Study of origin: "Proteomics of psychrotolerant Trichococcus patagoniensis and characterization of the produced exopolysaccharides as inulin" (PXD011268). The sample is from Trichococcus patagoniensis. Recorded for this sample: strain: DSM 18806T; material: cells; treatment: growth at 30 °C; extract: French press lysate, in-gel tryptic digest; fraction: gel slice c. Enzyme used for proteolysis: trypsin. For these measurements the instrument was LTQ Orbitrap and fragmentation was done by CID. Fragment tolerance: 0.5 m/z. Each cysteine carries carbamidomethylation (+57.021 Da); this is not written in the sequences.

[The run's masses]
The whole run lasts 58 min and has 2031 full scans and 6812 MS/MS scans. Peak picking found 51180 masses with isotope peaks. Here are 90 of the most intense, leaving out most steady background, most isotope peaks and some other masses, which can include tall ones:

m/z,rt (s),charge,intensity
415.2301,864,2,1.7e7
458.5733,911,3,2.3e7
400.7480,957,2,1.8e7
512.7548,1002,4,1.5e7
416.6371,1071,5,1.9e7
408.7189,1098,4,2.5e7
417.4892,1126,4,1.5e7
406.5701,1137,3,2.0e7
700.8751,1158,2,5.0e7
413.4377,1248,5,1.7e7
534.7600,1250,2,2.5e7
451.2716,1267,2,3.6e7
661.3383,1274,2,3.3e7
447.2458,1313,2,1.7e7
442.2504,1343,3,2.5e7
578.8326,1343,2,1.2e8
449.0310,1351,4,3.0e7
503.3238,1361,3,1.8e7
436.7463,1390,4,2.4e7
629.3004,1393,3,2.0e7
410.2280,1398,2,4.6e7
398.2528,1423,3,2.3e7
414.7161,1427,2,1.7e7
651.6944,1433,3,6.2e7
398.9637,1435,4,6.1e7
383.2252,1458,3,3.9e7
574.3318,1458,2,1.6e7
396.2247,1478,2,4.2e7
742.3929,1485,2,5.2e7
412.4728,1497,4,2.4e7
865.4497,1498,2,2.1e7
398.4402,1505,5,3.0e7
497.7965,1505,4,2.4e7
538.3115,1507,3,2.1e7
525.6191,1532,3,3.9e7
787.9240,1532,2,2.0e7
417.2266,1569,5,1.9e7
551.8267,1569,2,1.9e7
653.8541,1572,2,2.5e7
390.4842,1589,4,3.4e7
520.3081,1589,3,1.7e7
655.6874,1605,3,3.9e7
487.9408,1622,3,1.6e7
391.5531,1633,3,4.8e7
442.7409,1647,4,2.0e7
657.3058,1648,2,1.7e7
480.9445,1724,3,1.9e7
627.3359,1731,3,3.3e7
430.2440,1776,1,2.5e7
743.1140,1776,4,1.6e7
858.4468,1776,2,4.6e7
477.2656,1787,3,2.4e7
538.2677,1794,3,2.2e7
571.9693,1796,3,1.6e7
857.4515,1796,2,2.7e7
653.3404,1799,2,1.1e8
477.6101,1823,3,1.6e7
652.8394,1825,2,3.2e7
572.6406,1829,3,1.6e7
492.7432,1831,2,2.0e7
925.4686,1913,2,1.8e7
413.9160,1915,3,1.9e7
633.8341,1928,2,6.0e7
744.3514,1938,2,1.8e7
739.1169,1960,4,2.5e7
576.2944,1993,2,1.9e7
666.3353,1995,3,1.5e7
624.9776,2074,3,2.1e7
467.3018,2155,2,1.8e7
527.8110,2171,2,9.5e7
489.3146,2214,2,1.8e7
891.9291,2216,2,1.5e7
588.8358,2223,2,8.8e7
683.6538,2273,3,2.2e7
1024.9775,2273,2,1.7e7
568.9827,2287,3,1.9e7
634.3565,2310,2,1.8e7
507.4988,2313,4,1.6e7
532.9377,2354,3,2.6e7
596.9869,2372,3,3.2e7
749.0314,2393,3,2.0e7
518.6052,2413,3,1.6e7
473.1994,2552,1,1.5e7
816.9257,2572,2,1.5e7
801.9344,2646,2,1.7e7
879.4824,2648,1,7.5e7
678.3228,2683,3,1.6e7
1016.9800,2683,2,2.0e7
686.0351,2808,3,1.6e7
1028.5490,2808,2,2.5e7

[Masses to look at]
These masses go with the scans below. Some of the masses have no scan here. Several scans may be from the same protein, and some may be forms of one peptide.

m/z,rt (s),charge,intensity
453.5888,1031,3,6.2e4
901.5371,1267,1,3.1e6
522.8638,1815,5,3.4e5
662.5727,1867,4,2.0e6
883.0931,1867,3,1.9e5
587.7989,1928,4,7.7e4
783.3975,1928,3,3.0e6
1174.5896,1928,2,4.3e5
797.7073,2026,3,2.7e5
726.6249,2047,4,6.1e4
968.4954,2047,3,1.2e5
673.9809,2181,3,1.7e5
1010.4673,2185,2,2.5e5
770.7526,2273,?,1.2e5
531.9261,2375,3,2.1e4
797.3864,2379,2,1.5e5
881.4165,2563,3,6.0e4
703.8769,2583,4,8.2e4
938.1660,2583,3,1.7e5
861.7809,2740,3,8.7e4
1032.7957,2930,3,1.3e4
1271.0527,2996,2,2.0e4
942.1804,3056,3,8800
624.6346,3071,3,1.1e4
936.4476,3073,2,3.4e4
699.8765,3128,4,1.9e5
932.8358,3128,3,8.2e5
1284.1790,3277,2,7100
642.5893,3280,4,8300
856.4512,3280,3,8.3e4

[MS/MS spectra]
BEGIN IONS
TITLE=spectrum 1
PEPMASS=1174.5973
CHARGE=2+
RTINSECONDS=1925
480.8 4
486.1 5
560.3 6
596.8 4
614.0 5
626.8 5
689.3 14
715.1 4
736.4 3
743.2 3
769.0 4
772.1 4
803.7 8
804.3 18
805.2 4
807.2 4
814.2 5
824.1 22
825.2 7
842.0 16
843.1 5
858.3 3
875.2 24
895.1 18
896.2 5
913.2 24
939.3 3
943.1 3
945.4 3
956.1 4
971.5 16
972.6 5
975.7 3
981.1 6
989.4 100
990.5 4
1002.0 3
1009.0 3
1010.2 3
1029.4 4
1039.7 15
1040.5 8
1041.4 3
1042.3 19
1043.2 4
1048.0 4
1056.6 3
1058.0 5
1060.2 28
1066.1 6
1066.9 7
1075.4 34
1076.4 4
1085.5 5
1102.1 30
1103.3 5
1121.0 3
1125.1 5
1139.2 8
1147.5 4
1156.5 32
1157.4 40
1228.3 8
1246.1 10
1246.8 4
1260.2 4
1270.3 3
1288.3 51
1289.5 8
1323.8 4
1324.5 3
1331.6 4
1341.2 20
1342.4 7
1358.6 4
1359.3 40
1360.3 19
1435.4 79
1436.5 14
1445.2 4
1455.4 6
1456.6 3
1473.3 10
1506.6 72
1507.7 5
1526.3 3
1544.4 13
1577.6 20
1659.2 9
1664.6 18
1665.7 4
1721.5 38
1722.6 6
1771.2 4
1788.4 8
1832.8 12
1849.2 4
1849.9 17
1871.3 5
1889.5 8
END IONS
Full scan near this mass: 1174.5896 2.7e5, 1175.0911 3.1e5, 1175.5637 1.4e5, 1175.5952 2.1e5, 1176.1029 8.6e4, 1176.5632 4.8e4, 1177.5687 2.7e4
Peak identities: 989.4 = y10 or y20++, 1435.4 = y14, 1506.6 = y15, 1288.3 = y13, 1359.3 = b14, 1157.4 = b12-H2O, 1721.5 = y18, 1075.4 = y22++, 1102.1 = y11, 1060.2 = b11, 875.2 = y9, 913.2 = b10, 824.1 = b9-H2O, 1341.2 = b14-H2O, 1577.6 = y16, 1042.3 = b11-H2O, 1360.3 = b14 M+1, 895.1 = b10-H2O, 804.3 = y8, 1664.6 = y17, 1849.9 = y19, 842.0 = b9, 1039.7 = y21++, 1436.5 = y14 M+1, 689.3 = y7, 1544.4 = b16, 1246.1 = b13, 1473.3 = b15, 1228.3 = b13-H2O, 1889.5 = b19, 1722.6 = y18 M+1, 560.3 = y6, 1455.4 = b15-H2O, 1103.3 = y11 M+1, 1507.7 = y15 M+1, 814.2 = a9, 843.1 = b9 M+1, 1665.7 = y17 M+1, 805.2 = y8 M+1, 858.3 = y9-NH3, 743.2 = a8, 1270.3 = y13-H2O
Peptide matches:
1. VVATQQGSAAFDAINADETGIAAK: 0.99

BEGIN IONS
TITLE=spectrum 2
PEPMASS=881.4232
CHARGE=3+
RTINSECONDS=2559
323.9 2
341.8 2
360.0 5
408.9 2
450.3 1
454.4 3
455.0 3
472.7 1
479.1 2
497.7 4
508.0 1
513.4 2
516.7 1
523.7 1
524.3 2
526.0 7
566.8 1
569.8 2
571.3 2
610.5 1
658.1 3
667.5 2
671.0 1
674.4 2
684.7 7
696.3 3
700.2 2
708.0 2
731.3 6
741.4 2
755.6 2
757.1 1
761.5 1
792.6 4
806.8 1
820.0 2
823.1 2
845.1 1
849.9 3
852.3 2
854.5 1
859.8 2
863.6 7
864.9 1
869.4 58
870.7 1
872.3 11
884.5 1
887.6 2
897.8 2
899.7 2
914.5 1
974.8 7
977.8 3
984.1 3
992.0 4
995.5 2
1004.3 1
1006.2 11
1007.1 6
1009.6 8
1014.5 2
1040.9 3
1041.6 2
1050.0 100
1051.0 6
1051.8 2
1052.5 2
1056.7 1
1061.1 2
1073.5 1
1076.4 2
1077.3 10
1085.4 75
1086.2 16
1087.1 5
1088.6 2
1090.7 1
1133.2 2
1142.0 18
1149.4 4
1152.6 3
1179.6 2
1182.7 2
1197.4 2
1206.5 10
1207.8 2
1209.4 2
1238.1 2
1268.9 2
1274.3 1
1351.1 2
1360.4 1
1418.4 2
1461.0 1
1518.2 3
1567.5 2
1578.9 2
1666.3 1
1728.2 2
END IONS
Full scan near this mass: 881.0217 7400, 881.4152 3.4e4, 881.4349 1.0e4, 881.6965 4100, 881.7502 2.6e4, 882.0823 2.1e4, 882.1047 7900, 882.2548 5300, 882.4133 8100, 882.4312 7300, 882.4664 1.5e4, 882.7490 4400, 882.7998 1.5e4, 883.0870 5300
Peak identities: 1050.0 = y18++, 1085.4 = y19++, 1142.0 = y20++, 1006.2 = y17++, 1206.5 = y21++, 1077.3 = y19-NH3++, 360.0 = b3, 897.8 = b16++
Peptide matches:
1. ETELASGNIDMIWNGYSITDERK: 0.99

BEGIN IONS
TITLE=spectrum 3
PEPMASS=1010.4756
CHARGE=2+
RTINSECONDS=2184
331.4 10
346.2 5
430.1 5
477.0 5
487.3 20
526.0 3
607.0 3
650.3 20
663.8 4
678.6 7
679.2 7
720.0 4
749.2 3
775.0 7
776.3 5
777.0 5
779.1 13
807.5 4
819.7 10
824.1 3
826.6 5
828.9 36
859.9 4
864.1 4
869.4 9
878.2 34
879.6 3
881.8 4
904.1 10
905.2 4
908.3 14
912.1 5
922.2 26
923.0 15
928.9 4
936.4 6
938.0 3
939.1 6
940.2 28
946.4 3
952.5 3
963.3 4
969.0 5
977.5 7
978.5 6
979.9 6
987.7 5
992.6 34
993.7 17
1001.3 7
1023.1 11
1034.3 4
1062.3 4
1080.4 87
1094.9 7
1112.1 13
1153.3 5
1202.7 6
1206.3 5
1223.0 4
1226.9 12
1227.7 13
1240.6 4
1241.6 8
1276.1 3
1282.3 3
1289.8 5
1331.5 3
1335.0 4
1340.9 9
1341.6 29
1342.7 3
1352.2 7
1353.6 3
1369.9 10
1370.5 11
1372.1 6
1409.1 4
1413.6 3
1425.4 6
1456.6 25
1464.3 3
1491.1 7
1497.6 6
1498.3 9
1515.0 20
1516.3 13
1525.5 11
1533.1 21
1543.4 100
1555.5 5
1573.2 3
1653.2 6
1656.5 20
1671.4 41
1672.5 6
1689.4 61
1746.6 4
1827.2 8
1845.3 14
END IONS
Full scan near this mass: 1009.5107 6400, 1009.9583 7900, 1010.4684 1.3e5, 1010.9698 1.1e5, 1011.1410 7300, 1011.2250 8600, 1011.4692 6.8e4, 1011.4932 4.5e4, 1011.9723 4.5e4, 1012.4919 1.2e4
Peak identities: 1543.4 = y14, 1080.4 = y10, 1689.4 = b15, 828.9 = y15++, 878.2 = y16++, 1341.6 = y12, 940.2 = b8, 922.2 = b8-H2O, 1456.6 = y13, 650.3 = y6, 487.3 = y5, 1656.5 = y15, 923.0 = b8-H2O M+1, 908.3 = y8, 1227.7 = y11, 1516.3 = b13-NH3, 779.1 = y7, 1370.5 = b12, 1023.1 = y9, 1525.5 = y14-H2O, 819.7 = y15-H2O++, 869.4 = y16-H2O++, 1241.6 = b11, 1001.3 = parent-H2O++, 679.2 = b6, 477.0 = b4, 346.2 = b3-H2O, 430.1 = y4, 1062.3 = y10-H2O, 928.9 = y17++, 1746.6 = b16, 1342.7 = y12 M+1
Peptide matches:
1. YTVLSDNFGDEEYGVGVR: 0.99

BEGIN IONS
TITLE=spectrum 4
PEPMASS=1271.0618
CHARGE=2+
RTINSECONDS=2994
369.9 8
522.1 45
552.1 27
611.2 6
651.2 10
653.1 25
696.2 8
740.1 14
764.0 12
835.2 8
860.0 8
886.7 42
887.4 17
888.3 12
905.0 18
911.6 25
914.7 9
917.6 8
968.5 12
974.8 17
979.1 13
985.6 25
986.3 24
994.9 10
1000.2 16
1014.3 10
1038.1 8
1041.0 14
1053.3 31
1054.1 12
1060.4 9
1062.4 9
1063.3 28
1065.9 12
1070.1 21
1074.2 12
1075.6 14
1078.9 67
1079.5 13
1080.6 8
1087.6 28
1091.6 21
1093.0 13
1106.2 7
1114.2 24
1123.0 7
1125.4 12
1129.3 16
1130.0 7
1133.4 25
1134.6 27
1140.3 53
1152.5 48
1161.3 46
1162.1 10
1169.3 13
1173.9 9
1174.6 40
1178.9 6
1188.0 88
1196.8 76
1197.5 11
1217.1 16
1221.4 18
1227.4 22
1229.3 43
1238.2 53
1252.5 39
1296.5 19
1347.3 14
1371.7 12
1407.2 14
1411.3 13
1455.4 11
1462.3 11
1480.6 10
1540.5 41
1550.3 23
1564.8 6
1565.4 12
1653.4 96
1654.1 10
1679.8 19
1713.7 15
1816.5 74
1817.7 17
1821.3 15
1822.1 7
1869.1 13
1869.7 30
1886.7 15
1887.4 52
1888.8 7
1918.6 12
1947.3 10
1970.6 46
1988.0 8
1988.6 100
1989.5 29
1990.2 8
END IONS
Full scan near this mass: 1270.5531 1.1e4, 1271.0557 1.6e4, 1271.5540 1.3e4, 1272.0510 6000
Peak identities: 1988.6 = b17, 1653.4 = b14, 1196.8 = b20++, 1816.5 = b15, 1161.3 = b19++, 1970.6 = b17-H2O, 1540.5 = b13, 1989.5 = b17 M+1, 552.1 = y4, 653.1 = y5, 1133.4 = b10, 1296.5 = b11, 1817.7 = b15 M+1, 1129.3 = y9, 1000.2 = y8, 1411.3 = b12, 1565.4 = y13, 994.9 = b17++
Peptide matches:
1. ALNEM[Oxidation]REDGTYDEIYATWFAE picked at isotope +1: 0.99

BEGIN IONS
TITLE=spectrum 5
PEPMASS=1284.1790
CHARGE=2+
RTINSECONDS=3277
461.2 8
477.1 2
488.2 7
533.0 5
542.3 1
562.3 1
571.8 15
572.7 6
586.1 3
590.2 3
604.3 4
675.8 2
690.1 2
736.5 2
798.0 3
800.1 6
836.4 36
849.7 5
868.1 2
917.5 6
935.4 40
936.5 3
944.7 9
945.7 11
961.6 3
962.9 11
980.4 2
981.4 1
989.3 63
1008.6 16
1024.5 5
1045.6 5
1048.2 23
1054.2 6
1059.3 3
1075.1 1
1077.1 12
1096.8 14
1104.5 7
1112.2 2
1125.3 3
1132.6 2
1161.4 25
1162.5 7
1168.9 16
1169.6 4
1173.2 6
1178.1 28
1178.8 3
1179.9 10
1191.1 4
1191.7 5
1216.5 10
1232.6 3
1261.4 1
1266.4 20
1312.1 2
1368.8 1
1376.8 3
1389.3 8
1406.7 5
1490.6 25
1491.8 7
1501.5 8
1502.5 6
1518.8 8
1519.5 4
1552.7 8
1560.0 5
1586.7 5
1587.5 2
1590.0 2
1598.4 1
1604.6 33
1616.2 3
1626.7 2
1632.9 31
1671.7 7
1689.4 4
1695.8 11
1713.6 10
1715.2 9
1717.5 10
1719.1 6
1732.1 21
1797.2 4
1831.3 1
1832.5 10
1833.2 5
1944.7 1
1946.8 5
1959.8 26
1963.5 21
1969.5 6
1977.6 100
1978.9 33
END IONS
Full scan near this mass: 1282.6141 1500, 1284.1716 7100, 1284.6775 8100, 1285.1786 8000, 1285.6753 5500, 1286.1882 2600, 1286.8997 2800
Peak identities: 1977.6 = y18, 989.3 = y18++, 935.4 = y9, 836.4 = y8, 1604.6 = y15, 1632.9 = b14, 1178.1 = y21++, 1959.8 = y18-H2O, 1490.6 = y14, 1161.4 = y11, 1048.2 = y10, 1168.9 = y21-H2O++, 1077.1 = b9, 1717.5 = y16, 1713.6 = b15-H2O, 1389.3 = b12-NH3, 1501.5 = b13-H2O, 461.2 = b4, 1162.5 = y11 M+1, 1104.5 = y20++, 1946.8 = b17-NH3, 533.0 = y5, 1586.7 = y15-H2O, 1519.5 = b13, 604.3 = y6, 590.2 = b5, 1059.3 = b9-H2O, 936.5 = y9 M+1, 586.1 = y6-H2O, 1261.4 = b11-NH3
Peptide matches:
1. VLFTEPYLNNSQIIVTMADSAIK: 0.99

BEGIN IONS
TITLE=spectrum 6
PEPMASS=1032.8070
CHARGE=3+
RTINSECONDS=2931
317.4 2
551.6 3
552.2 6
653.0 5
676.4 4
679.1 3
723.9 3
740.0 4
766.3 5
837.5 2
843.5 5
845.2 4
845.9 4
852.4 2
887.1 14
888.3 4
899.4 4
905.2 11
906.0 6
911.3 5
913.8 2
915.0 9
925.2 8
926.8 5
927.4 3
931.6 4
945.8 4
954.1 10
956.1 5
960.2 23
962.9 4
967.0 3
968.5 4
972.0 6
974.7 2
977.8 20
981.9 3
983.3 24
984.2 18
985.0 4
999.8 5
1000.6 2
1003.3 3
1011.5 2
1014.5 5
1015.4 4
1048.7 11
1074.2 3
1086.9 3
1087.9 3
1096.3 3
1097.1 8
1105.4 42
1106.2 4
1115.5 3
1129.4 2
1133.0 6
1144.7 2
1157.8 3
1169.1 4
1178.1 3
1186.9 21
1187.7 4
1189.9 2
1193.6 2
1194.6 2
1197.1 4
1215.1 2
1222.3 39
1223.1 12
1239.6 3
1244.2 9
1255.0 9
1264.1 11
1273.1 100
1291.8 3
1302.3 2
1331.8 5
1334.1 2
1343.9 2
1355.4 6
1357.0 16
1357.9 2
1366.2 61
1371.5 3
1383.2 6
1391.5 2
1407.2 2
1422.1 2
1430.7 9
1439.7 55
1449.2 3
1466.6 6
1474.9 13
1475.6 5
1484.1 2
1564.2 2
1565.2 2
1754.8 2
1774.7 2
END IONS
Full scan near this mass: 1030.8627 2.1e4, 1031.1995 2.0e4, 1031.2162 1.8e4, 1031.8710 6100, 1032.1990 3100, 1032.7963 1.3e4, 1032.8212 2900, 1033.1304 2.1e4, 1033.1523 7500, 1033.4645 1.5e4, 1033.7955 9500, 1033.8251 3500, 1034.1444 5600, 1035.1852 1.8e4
Peak identities: 1273.1 = b22++, 1366.2 = b23++, 1439.7 = b24++, 1105.4 = b19++, 1222.3 = b21++, 983.3 = y16++, 960.2 = b24+++ or y24-H2O+++, 1186.9 = b20++, 1357.0 = b23-H2O++, 887.1 = y7, 1474.9 = b25++ or y25-H2O++, 1048.7 = b18++, 1430.7 = b24-H2O++, 1244.2 = y10, 1097.1 = b19-NH3++, 552.2 = y4, 926.8 = b16++, 766.3 = b13++, 653.0 = y5, 845.2 = b15++, 1484.1 = y25++, 1129.4 = y9
Peptide matches:
1. EAIDKALNEM[Oxidation]REDGTYDEIYATWFAE: 0.99

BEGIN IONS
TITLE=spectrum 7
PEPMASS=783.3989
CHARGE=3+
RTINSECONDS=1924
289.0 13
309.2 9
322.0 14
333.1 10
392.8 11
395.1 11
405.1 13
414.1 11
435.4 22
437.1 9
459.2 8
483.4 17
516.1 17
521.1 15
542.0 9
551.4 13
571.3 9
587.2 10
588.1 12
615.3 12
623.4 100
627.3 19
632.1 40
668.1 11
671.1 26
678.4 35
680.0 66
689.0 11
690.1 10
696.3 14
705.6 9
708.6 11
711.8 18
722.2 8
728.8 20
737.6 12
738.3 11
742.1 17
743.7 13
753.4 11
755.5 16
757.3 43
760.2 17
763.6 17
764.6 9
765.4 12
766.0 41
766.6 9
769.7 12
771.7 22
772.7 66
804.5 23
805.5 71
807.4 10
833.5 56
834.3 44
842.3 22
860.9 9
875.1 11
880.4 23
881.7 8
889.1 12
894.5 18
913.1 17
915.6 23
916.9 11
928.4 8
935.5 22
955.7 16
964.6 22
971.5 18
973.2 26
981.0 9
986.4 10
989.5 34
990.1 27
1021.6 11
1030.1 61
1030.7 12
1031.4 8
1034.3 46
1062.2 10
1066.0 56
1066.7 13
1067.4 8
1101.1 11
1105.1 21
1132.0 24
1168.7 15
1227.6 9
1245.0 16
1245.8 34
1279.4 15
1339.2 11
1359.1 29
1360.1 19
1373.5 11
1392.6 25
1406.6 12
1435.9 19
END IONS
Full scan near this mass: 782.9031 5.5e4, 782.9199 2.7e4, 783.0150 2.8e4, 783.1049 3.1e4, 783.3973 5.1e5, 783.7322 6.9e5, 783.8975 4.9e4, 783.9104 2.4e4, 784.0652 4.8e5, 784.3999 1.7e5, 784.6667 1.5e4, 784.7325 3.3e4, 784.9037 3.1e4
Peak identities: 1066.0 = b22++, 989.5 = y10 or y20++, 804.5 = y8, 771.7 = b8, 1435.9 = y14, 627.3 = b6, 1030.7 = b21++, 737.6 = b15++, 753.4 = b8-H2O, 459.2 = y5
Peptide matches:
1. VVATQQGSAAFDAINADETGIAAK: 0.90

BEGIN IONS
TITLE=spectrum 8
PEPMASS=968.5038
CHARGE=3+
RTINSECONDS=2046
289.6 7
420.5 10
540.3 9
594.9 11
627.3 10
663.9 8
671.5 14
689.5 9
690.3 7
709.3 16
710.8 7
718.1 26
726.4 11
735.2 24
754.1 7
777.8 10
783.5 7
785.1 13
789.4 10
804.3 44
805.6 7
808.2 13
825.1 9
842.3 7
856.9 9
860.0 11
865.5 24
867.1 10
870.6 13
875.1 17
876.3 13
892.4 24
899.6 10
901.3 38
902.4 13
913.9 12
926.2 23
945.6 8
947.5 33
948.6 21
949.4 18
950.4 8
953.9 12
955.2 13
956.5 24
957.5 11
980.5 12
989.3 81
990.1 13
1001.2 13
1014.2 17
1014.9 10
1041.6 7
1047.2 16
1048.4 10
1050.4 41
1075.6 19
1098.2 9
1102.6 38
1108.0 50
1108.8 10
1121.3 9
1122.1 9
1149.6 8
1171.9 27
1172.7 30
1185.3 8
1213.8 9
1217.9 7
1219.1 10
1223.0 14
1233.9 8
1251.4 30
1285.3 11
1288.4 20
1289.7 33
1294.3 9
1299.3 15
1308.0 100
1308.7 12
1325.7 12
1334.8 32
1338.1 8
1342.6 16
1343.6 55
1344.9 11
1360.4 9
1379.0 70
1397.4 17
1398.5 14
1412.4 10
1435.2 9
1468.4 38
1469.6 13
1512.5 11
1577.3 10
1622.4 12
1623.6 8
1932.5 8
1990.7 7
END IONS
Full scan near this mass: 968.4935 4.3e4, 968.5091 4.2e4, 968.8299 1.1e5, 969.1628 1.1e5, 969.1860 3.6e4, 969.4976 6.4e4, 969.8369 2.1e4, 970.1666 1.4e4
Relative to scan 1, the neutral mass is about 555.31 Da heavier. The peaks in common include that scan's y8, y9, y11, y13 and y22++. Moved by the same mass: scan 1's b9 to 1397.4 (b15 here), b10 to 1468.4 (b16 here).
Peak identities: 1308.0 = b27++, 989.3 = y10, 1379.0 = b29++, 1343.6 = b28++, 1108.0 = b23++, 804.3 = y8, 1050.4 = b22++, 1468.4 = b16, 901.3 = b19++, 1102.6 = y11, 1334.8 = b28-H2O++ or b28-NH3++, 1251.4 = b26++, 1172.7 = b24++, 718.1 = y14++, 892.4 = b19-H2O++, 735.2 = b16++, 926.2 = b10, 1288.4 = y13, 1075.6 = y22++, 1397.4 = b15, 875.1 = y9, 1223.0 = b25++, 1398.5 = b15 M+1, 1469.6 = b16 M+1, 808.2 = b17++ or b9-NH3, 980.5 = y20-H2O++, 1014.9 = b21++, 789.4 = y16++, 825.1 = b9, 856.9 = b18-H2O++, 663.9 = b14++, 1041.6 = b22-H2O++
Peptide matches:
1. ADLAGKVVATQQGSAAFDAINADETGIAAK: 0.99

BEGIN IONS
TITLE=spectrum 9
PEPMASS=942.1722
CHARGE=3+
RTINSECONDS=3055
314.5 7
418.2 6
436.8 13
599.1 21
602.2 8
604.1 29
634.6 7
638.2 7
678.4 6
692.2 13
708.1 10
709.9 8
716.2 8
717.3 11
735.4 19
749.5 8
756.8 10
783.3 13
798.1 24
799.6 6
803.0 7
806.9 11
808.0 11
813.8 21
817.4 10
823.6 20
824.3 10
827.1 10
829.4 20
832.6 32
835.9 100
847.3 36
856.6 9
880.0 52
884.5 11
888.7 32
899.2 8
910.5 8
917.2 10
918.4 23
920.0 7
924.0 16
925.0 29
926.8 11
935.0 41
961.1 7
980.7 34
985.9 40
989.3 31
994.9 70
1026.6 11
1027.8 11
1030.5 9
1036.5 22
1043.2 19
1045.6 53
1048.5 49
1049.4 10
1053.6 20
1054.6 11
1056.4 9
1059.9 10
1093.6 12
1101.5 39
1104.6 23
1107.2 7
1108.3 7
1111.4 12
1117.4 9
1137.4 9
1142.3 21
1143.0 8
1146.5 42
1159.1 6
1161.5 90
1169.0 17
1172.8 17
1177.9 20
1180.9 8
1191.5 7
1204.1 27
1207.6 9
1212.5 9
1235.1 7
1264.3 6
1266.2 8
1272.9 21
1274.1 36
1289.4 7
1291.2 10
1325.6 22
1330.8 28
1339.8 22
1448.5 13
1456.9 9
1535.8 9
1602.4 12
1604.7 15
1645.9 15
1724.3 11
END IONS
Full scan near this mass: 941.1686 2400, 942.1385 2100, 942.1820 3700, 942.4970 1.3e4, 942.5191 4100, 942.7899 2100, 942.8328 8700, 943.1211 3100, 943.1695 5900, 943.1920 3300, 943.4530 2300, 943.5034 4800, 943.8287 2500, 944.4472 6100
Against scan 5, the neutral mass is about 257.15 Da heavier. The peaks in common include scan 5's y8, y9, y10, y11, y15, y18++, y20++ and y21++. Shifted by that mass: scan 5's b5 to 847.3 (b7 here).
Peak identities: 835.9 = y8, 1161.5 = y11, 994.9 = b17++, 1045.6 = b18++, 880.0 = b15-H2O++, 1048.5 = y10, 1146.5 = b20++, 935.0 = y9, 985.9 = b17-H2O++, 847.3 = b7, 1274.1 = b23-H2O++, 888.7 = b15++, 832.6 = b14++, 989.3 = y18++, 604.1 = y6, 1204.1 = b21++, 1104.6 = y20++, 918.4 = y9-NH3, 1036.5 = b18-H2O++, 599.1 = b5-H2O, 829.4 = b7-H2O, 1177.9 = y21++, 735.4 = y7, 1169.0 = y21-H2O++, 1604.7 = y15, 1448.5 = b12, 1111.4 = b19++, 1049.4 = y10 M+1, 899.2 = y24+++, 1107.2 = b9, 803.0 = y15++, 1289.4 = y12, 1235.1 = y22++, 418.2 = y4
Peptide matches:
1. EKVLFTEPYLNNSQIIVTMADSAIK: 0.99

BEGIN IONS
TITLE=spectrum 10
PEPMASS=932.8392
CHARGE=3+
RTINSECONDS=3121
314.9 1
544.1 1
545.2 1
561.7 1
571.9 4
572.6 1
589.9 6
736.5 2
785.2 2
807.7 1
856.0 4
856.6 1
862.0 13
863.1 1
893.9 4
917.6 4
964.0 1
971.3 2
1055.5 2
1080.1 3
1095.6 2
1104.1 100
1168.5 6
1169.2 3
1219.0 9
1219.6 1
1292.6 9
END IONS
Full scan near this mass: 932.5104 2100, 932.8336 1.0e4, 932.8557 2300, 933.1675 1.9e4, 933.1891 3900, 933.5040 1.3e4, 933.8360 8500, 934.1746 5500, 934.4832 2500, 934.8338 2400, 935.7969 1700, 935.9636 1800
Compared with scan 5, this peptide measures about 229.15 Da heavier. Moved by the same mass, divided by the ion's charge: that scan's y18++ to 1104.1 (y20++ here), y20++ to 1219.0 (y22++ here), y21++ to 1292.6 (y23++ here).
Peak identities: 1104.1 = y20++, 862.0 = y23+++, 1292.6 = y23++, 1219.0 = y22++, 1168.5 = y21++, 917.6 = y17++, 893.9 = y24-H2O+++
Peptide matches:
1. VLFTEPYLNNSQIIVTMADSAIKTK: 0.90

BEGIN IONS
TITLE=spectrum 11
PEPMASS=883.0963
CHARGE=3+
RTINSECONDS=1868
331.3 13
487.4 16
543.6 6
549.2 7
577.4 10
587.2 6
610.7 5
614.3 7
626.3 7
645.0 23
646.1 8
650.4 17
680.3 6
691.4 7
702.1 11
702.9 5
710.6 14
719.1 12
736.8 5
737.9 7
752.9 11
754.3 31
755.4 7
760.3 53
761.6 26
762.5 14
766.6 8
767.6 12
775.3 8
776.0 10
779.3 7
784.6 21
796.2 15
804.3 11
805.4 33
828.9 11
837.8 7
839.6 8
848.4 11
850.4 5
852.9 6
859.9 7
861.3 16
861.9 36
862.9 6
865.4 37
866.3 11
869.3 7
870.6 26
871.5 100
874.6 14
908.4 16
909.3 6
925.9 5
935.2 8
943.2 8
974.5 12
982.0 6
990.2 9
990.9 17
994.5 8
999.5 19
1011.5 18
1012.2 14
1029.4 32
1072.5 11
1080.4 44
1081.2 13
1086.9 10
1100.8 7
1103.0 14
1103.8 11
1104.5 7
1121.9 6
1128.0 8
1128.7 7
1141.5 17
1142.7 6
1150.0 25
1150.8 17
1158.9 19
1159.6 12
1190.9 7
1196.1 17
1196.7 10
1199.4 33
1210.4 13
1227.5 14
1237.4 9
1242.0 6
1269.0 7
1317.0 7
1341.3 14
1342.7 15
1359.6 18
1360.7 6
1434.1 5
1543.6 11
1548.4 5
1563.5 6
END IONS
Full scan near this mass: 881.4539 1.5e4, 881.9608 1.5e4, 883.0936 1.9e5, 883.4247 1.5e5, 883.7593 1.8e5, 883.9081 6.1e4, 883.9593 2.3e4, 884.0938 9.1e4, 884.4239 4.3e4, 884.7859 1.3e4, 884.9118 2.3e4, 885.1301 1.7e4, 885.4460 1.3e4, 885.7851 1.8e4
Relative to scan 3, this peptide measures about 627.33 Da heavier. The peaks in common include that scan's y5, y6, y7, y8, y10, y11, y14 and y15++. Shifted by that mass: that scan's b4 to 1104.5 (b10 here).
Peak identities: 1080.4 = y10, 870.6 = b16++, 1150.0 = b21-H2O++, 645.0 = b12-H2O++, 784.6 = b14++, 999.5 = b18++, 650.4 = y6, 1196.1 = y22++, 908.4 = y8, 487.4 = y5, 1227.5 = y11, 1103.0 = y20++, 331.3 = y3, 974.5 = b9-NH3, 702.1 = b13-H2O++, 828.9 = y15++, 1543.6 = y14, 1237.4 = b23++, 935.2 = b17++, 614.3 = y11++, 779.3 = y7, 1104.5 = b10, 909.3 = y8 M+1
Peptide matches:
1. QKGEGKYTVLSDNFGDEEYGVGVR: 0.99

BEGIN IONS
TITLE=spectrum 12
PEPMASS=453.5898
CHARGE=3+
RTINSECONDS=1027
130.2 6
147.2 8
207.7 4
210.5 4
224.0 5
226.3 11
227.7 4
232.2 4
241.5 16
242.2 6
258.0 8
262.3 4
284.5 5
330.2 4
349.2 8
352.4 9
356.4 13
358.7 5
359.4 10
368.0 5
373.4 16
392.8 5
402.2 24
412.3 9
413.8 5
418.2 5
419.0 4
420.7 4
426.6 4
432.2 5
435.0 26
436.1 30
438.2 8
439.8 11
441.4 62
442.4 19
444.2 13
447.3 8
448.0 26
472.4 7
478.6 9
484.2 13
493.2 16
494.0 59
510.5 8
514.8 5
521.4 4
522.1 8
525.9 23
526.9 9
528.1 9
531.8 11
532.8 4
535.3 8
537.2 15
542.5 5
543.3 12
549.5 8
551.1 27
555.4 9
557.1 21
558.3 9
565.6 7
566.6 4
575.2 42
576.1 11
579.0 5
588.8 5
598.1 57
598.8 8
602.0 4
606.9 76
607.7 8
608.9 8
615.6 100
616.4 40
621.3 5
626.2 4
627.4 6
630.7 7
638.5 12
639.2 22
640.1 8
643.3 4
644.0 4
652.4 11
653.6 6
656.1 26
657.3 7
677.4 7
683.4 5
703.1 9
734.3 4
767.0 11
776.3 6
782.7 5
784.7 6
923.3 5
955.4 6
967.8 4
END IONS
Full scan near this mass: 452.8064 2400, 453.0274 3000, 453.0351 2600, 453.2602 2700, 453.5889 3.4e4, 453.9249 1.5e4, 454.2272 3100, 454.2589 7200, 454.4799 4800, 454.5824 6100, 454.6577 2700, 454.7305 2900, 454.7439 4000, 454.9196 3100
Peak identities: 615.6 = y11++, 606.9 = b11++, 494.0 = y9++, 575.2 = y5, 551.1 = y10++, 656.1 = b6, 557.1 = y5-H2O, 444.2 = y8++ or a4, 543.3 = b5, 576.1 = y5 M+1, 352.4 = y6++, 558.3 = y5-H2O M+1, 549.5 = b10++, 258.0 = b2, 657.3 = b6 M+1, 392.8 = b7++
Peptide matches:
1. KEDVALKEAIDK: 0.99

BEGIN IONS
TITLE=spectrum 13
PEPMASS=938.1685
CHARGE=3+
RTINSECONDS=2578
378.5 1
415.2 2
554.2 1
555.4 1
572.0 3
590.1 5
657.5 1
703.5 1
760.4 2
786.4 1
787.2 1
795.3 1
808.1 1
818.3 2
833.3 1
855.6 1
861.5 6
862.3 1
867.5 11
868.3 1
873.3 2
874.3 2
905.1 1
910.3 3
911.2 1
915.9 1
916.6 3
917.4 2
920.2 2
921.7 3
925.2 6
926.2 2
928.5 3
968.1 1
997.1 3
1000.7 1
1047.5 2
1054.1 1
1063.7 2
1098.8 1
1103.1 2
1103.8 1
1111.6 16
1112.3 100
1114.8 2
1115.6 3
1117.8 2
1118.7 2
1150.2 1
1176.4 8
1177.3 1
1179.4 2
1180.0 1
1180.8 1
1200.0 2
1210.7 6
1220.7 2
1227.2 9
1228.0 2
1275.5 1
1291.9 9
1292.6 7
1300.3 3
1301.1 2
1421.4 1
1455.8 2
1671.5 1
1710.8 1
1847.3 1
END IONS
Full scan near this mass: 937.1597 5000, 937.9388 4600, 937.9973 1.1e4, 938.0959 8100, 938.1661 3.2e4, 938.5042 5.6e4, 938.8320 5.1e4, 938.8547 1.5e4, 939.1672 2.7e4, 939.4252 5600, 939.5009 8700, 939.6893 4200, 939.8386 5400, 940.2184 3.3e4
Against scan 10, this peptide measures about 15.99 Da heavier. Shifted by that mass, divided by the ion's charge: that scan's y20++ to 1112.3, y21++ to 1176.4, y22++ to 1227.2, y23+++ to 867.5.
Peak identities: 1112.3 = y20++, 867.5 = y23+++, 1227.2 = y22++, 1291.9 = y23-H2O++, 1176.4 = y21++, 590.1 = b5, 916.6 = y17-H2O++, 760.4 = b13++
Peptide matches:
1. VLFTEPYLNNSQIIVTM[Oxidation]ADSAIKTK: 0.90

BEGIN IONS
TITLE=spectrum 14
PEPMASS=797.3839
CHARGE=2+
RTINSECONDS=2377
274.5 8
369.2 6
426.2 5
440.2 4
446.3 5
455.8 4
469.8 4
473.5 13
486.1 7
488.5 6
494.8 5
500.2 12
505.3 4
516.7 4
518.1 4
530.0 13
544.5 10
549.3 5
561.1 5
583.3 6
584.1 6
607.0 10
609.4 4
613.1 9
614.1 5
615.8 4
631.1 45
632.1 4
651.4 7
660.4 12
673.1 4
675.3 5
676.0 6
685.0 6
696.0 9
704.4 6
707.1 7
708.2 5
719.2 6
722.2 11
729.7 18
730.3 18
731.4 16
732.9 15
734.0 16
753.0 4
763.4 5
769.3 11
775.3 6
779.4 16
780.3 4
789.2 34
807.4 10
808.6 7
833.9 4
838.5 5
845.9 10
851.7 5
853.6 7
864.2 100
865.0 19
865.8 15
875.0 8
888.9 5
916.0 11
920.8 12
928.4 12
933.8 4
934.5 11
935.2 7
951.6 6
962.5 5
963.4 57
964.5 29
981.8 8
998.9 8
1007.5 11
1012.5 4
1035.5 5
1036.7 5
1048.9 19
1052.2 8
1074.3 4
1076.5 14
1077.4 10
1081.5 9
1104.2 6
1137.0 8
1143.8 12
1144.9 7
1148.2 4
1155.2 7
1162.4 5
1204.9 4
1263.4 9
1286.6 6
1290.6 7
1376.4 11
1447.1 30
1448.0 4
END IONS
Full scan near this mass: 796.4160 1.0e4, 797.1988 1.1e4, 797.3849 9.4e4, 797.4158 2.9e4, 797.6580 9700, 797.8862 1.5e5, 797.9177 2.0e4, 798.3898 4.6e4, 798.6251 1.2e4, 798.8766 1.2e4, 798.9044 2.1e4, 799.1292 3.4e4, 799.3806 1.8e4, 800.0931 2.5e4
Peak identities: 864.2 = y8, 963.4 = y9, 631.1 = b6, 789.2 = parent-NH3++, 964.5 = y9 M+1, 730.3 = b7, 1076.5 = y10, 660.4 = y6, 500.2 = b5-H2O, 934.5 = b9, 1376.4 = b13, 769.3 = b8-H2O, 807.4 = y7, 1077.4 = y10 M+1, 613.1 = b6-H2O, 1263.4 = b12, 446.3 = y4, 632.1 = b6 M+1, 518.1 = b5
Peptide matches:
1. DESGEIVGFDVDLAK: 0.99

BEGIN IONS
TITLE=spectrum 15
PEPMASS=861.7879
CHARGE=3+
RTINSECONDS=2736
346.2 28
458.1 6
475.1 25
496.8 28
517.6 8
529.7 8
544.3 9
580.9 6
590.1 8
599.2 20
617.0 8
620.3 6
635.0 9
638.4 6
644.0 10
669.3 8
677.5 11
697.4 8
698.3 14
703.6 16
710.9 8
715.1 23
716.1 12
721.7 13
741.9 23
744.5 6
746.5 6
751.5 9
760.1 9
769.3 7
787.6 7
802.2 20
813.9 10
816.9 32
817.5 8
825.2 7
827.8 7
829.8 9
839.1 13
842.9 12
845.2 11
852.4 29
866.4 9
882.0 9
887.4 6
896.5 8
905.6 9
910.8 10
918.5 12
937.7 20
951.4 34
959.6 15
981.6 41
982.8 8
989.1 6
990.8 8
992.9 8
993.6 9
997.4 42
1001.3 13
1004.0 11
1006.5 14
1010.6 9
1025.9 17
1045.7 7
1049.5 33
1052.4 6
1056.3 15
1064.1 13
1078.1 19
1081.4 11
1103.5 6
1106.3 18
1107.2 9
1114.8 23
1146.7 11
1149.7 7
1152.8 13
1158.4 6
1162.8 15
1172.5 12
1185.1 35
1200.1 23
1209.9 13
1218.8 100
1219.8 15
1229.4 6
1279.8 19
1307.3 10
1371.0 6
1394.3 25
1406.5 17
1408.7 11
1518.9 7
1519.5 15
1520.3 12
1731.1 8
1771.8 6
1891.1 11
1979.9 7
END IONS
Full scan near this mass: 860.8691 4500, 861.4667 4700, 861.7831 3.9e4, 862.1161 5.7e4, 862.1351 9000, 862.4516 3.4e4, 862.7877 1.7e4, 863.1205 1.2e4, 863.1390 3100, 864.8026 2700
Compared with scan 5, this peptide measures about 16.00 Da heavier. Recurring here: that scan's b5 and b13. Moved by the same mass, divided by the ion's charge: that scan's y8 to 852.4, y9 to 951.4, y18++ to 997.4.
Peak identities: 1218.8 = b22++, 997.4 = y18++, 981.6 = b17-H2O++, 951.4 = y9, 1049.5 = a9, 816.9 = b14++, 852.4 = y8, 1025.9 = b18++, 1406.5 = b12, 1519.5 = b13, 1162.8 = b21++, 751.5 = b13-H2O++ or y7, 866.4 = b15++, 590.1 = b5, 990.8 = b17++, 669.3 = b6-H2O, 1979.9 = b17, 1103.5 = y20-H2O++
Peptide matches:
1. VLFTEPYLNNSQIIVTM[Oxidation]ADSAIK: 0.90

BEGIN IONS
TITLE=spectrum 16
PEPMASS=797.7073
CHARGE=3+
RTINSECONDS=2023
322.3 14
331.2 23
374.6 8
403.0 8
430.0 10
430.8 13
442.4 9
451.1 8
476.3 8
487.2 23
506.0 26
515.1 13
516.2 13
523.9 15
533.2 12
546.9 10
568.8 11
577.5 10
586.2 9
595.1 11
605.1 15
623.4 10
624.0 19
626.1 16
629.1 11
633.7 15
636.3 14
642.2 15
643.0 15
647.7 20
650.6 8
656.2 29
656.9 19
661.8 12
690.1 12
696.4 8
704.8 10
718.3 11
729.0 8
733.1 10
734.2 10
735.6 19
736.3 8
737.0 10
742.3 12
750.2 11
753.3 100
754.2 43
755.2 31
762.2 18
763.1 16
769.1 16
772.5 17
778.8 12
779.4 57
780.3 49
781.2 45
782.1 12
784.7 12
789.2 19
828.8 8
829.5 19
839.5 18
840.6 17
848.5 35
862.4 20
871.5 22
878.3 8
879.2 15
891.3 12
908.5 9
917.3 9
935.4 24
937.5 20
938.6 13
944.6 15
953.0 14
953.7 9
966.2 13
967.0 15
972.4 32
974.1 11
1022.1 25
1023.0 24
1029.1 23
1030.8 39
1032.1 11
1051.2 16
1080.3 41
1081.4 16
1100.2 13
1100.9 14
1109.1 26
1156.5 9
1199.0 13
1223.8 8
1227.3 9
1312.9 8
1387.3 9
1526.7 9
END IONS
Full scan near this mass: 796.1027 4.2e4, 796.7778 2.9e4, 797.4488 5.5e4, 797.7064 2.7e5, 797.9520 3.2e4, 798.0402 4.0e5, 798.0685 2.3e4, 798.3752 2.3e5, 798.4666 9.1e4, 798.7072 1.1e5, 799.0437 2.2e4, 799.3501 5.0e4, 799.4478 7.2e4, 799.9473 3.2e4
Against scan 11, this peptide measures about 256.17 Da lighter. Shared peaks include that scan's y3, y5, y7, y8, y10, y11 and y15++. Moved by the same mass, divided by the ion's charge: that scan's b10 to 848.5 (b8 here), b14++ to 656.2 (b12++ here), b16++ to 742.3 (b14++ here), b18++ to 871.5 (b16++ here), b23++ to 1109.1 (b21++ here).
Peak identities: 779.4 = y7, 1080.3 = y10, 1030.8 = b19++, 848.5 = b8, 972.4 = b18-H2O++, 656.2 = b12++, 1109.1 = b21++, 935.4 = b9, 331.2 = y3, 487.2 = y5, 871.5 = b16++, 772.5 = y14++, 1081.4 = y10 M+1, 953.0 = b17++, 636.3 = b6, 742.3 = b14++, 718.3 = b7-NH3, 430.0 = y4, 1227.3 = y11, 908.5 = y8, 917.3 = b9-H2O, 878.3 = y16++, 729.0 = y13++, 828.8 = y15++
Peptide matches:
1. GEGKYTVLSDNFGDEEYGVGVR: 0.99

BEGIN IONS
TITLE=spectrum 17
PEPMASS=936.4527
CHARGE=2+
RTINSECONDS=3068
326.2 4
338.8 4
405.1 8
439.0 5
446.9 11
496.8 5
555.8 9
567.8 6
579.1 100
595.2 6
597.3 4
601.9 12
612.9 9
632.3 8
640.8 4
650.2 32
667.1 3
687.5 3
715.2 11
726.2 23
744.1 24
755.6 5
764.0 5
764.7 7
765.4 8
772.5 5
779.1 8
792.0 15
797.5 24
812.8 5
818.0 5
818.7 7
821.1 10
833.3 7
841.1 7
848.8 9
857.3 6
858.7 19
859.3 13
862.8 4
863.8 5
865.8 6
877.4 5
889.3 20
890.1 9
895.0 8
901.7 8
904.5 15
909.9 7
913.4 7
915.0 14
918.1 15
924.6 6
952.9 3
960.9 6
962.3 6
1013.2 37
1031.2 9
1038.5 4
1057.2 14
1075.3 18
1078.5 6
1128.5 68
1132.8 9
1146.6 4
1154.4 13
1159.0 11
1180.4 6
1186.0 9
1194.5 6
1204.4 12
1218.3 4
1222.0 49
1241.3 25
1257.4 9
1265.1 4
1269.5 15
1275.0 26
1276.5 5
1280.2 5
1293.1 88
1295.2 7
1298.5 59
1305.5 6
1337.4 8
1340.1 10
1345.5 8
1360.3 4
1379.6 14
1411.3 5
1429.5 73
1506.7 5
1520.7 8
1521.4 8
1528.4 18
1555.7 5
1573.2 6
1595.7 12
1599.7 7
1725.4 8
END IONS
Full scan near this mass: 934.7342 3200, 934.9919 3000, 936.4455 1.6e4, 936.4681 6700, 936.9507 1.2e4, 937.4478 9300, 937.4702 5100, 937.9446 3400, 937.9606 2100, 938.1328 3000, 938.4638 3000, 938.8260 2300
Peak identities: 579.1 = y5, 1429.5 = y13, 1128.5 = y10, 1298.5 = y12, 1013.2 = y9, 650.2 = y6, 1241.3 = y11, 744.1 = b7, 726.2 = b7-H2O, 1075.3 = b10, 1528.4 = y14, 1057.2 = b10-H2O, 859.3 = b8, 1204.4 = b11-H2O, 715.2 = y13++, 821.1 = y15++, 1521.4 = b14, 779.1 = y7-H2O, 841.1 = b8-H2O, 764.7 = y14++, 1411.3 = y13-H2O
Peptide matches:
1. ETLVMGLDDTFAPMGFK: 0.99

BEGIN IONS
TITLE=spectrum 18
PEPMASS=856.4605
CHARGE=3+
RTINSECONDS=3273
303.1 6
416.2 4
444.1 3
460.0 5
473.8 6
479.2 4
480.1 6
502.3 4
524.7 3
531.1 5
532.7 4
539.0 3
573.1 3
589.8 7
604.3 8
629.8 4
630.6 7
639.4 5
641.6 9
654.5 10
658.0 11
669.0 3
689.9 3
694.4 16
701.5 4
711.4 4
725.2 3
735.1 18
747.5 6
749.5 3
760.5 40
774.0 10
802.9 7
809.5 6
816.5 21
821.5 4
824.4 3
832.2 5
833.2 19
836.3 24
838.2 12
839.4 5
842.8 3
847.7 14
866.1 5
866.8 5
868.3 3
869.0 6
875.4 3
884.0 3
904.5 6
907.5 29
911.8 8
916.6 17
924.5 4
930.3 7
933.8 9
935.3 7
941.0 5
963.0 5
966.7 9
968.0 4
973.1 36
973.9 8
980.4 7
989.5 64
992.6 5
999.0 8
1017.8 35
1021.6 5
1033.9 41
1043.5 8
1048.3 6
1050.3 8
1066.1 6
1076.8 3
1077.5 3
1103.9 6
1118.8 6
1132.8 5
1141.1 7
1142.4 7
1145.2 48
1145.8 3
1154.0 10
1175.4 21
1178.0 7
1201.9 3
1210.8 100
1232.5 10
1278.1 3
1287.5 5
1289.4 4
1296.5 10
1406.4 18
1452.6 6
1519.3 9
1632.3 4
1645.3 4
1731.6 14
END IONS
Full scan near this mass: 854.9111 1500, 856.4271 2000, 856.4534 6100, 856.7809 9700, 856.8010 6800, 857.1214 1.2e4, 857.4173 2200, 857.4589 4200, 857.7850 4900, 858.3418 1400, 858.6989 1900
Same neutral mass as scan 5, in a different charge state and at about the same time. The peaks in common include that scan's b9, b13, y6, y8, y10, y18++ and y21++.
Peak identities: 1210.8 = b22++, 989.5 = y18++, 1145.2 = b21-H2O++, 760.5 = b13++, 973.1 = b17-H2O++, 1017.8 = b18++, 836.3 = y8, 816.5 = b14++, 735.1 = y7, 1406.4 = b12, 916.6 = b16++, 1731.6 = b15, 1519.3 = b13, 604.3 = y6, 802.9 = y15++, 1178.0 = y21++, 1048.3 = y10, 941.0 = y17++, 832.2 = b7-H2O, 1289.4 = y12, 1077.5 = b9
Peptide matches:
1. VLFTEPYLNNSQIIVTMADSAIK: 0.99

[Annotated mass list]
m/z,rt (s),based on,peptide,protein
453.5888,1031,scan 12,KEDVALKEAIDK,Amino acid ABC transporter substrate-binding protein (PAAT family) (A0A2T5IR72)
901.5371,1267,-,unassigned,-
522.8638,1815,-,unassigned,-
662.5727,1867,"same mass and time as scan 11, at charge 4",QKGEGKYTVLSDNFGDEEYGVGVR,Amino acid ABC transporter substrate-binding protein (PAAT family) (A0A2T5IR72)
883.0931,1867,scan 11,QKGEGKYTVLSDNFGDEEYGVGVR,Amino acid ABC transporter substrate-binding protein (PAAT family) (A0A2T5IR72)
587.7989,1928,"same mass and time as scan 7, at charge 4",VVATQQGSAAFDAINADETGIAAK,Amino acid ABC transporter substrate-binding protein (PAAT family) (A0A2T5IR72)
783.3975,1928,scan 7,VVATQQGSAAFDAINADETGIAAK,Amino acid ABC transporter substrate-binding protein (PAAT family) (A0A2T5IR72)
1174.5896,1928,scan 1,VVATQQGSAAFDAINADETGIAAK,Amino acid ABC transporter substrate-binding protein (PAAT family) (A0A2T5IR72)
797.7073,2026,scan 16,GEGKYTVLSDNFGDEEYGVGVR,Amino acid ABC transporter substrate-binding protein (PAAT family) (A0A2T5IR72)
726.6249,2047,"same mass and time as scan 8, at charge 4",ADLAGKVVATQQGSAAFDAINADETGIAAK,Amino acid ABC transporter substrate-binding protein (PAAT family) (A0A2T5IR72)
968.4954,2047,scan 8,ADLAGKVVATQQGSAAFDAINADETGIAAK,Amino acid ABC transporter substrate-binding protein (PAAT family) (A0A2T5IR72)
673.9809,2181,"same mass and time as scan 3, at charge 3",YTVLSDNFGDEEYGVGVR,Amino acid ABC transporter substrate-binding protein (PAAT family) (A0A2T5IR72)
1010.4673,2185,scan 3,YTVLSDNFGDEEYGVGVR,Amino acid ABC transporter substrate-binding protein (PAAT family) (A0A2T5IR72)
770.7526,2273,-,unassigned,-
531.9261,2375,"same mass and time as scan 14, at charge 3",DESGEIVGFDVDLAK,Amino acid ABC transporter substrate-binding protein (PAAT family) (A0A2T5IR72)
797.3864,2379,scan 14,DESGEIVGFDVDLAK,Amino acid ABC transporter substrate-binding protein (PAAT family) (A0A2T5IR72)
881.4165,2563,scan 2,ETELASGNIDMIWNGYSITDERK,Amino acid ABC transporter substrate-binding protein (PAAT family) (A0A2T5IR72)
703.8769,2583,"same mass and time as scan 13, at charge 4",VLFTEPYLNNSQIIVTM[Oxidation]ADSAIKTK,Amino acid ABC transporter substrate-binding protein (PAAT family) (A0A2T5IR72)
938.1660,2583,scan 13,VLFTEPYLNNSQIIVTM[Oxidation]ADSAIKTK,Amino acid ABC transporter substrate-binding protein (PAAT family) (A0A2T5IR72)
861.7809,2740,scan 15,VLFTEPYLNNSQIIVTM[Oxidation]ADSAIK,Amino acid ABC transporter substrate-binding protein (PAAT family) (A0A2T5IR72)
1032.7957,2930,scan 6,EAIDKALNEM[Oxidation]REDGTYDEIYATWFAE,Amino acid ABC transporter substrate-binding protein (PAAT family) (A0A2T5IR72)
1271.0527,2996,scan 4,ALNEM[Oxidation]REDGTYDEIYATWFAE picked at isotope +1,Amino acid ABC transporter substrate-binding protein (PAAT family) (A0A2T5IR72)
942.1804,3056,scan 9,EKVLFTEPYLNNSQIIVTMADSAIK,Amino acid ABC transporter substrate-binding protein (PAAT family) (A0A2T5IR72)
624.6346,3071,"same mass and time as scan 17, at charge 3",ETLVMGLDDTFAPMGFK,Amino acid ABC transporter substrate-binding protein (PAAT family) (A0A2T5IR72)
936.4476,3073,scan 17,ETLVMGLDDTFAPMGFK,Amino acid ABC transporter substrate-binding protein (PAAT family) (A0A2T5IR72)
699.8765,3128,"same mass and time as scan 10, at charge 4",VLFTEPYLNNSQIIVTMADSAIKTK,Amino acid ABC transporter substrate-binding protein (PAAT family) (A0A2T5IR72)
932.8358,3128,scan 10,VLFTEPYLNNSQIIVTMADSAIKTK,Amino acid ABC transporter substrate-binding protein (PAAT family) (A0A2T5IR72)
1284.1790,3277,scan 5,VLFTEPYLNNSQIIVTMADSAIK,Amino acid ABC transporter substrate-binding protein (PAAT family) (A0A2T5IR72)
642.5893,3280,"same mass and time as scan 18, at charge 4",VLFTEPYLNNSQIIVTMADSAIK,Amino acid ABC transporter substrate-binding protein (PAAT family) (A0A2T5IR72)
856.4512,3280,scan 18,VLFTEPYLNNSQIIVTMADSAIK,Amino acid ABC transporter substrate-binding protein (PAAT family) (A0A2T5IR72)

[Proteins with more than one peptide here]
- Scans 1, 2, 3, 4, 5, 6, 7, 8, 9, 10, 11, 12, 13, 14, 15, 16, 17 and 18: 14 peptides of Amino acid ABC transporter substrate-binding protein (PAAT family) (C8U37_101157, A0A2T5IR72). These scans cover residues 38-69, 90-169 and 209-265 of its 265 residues.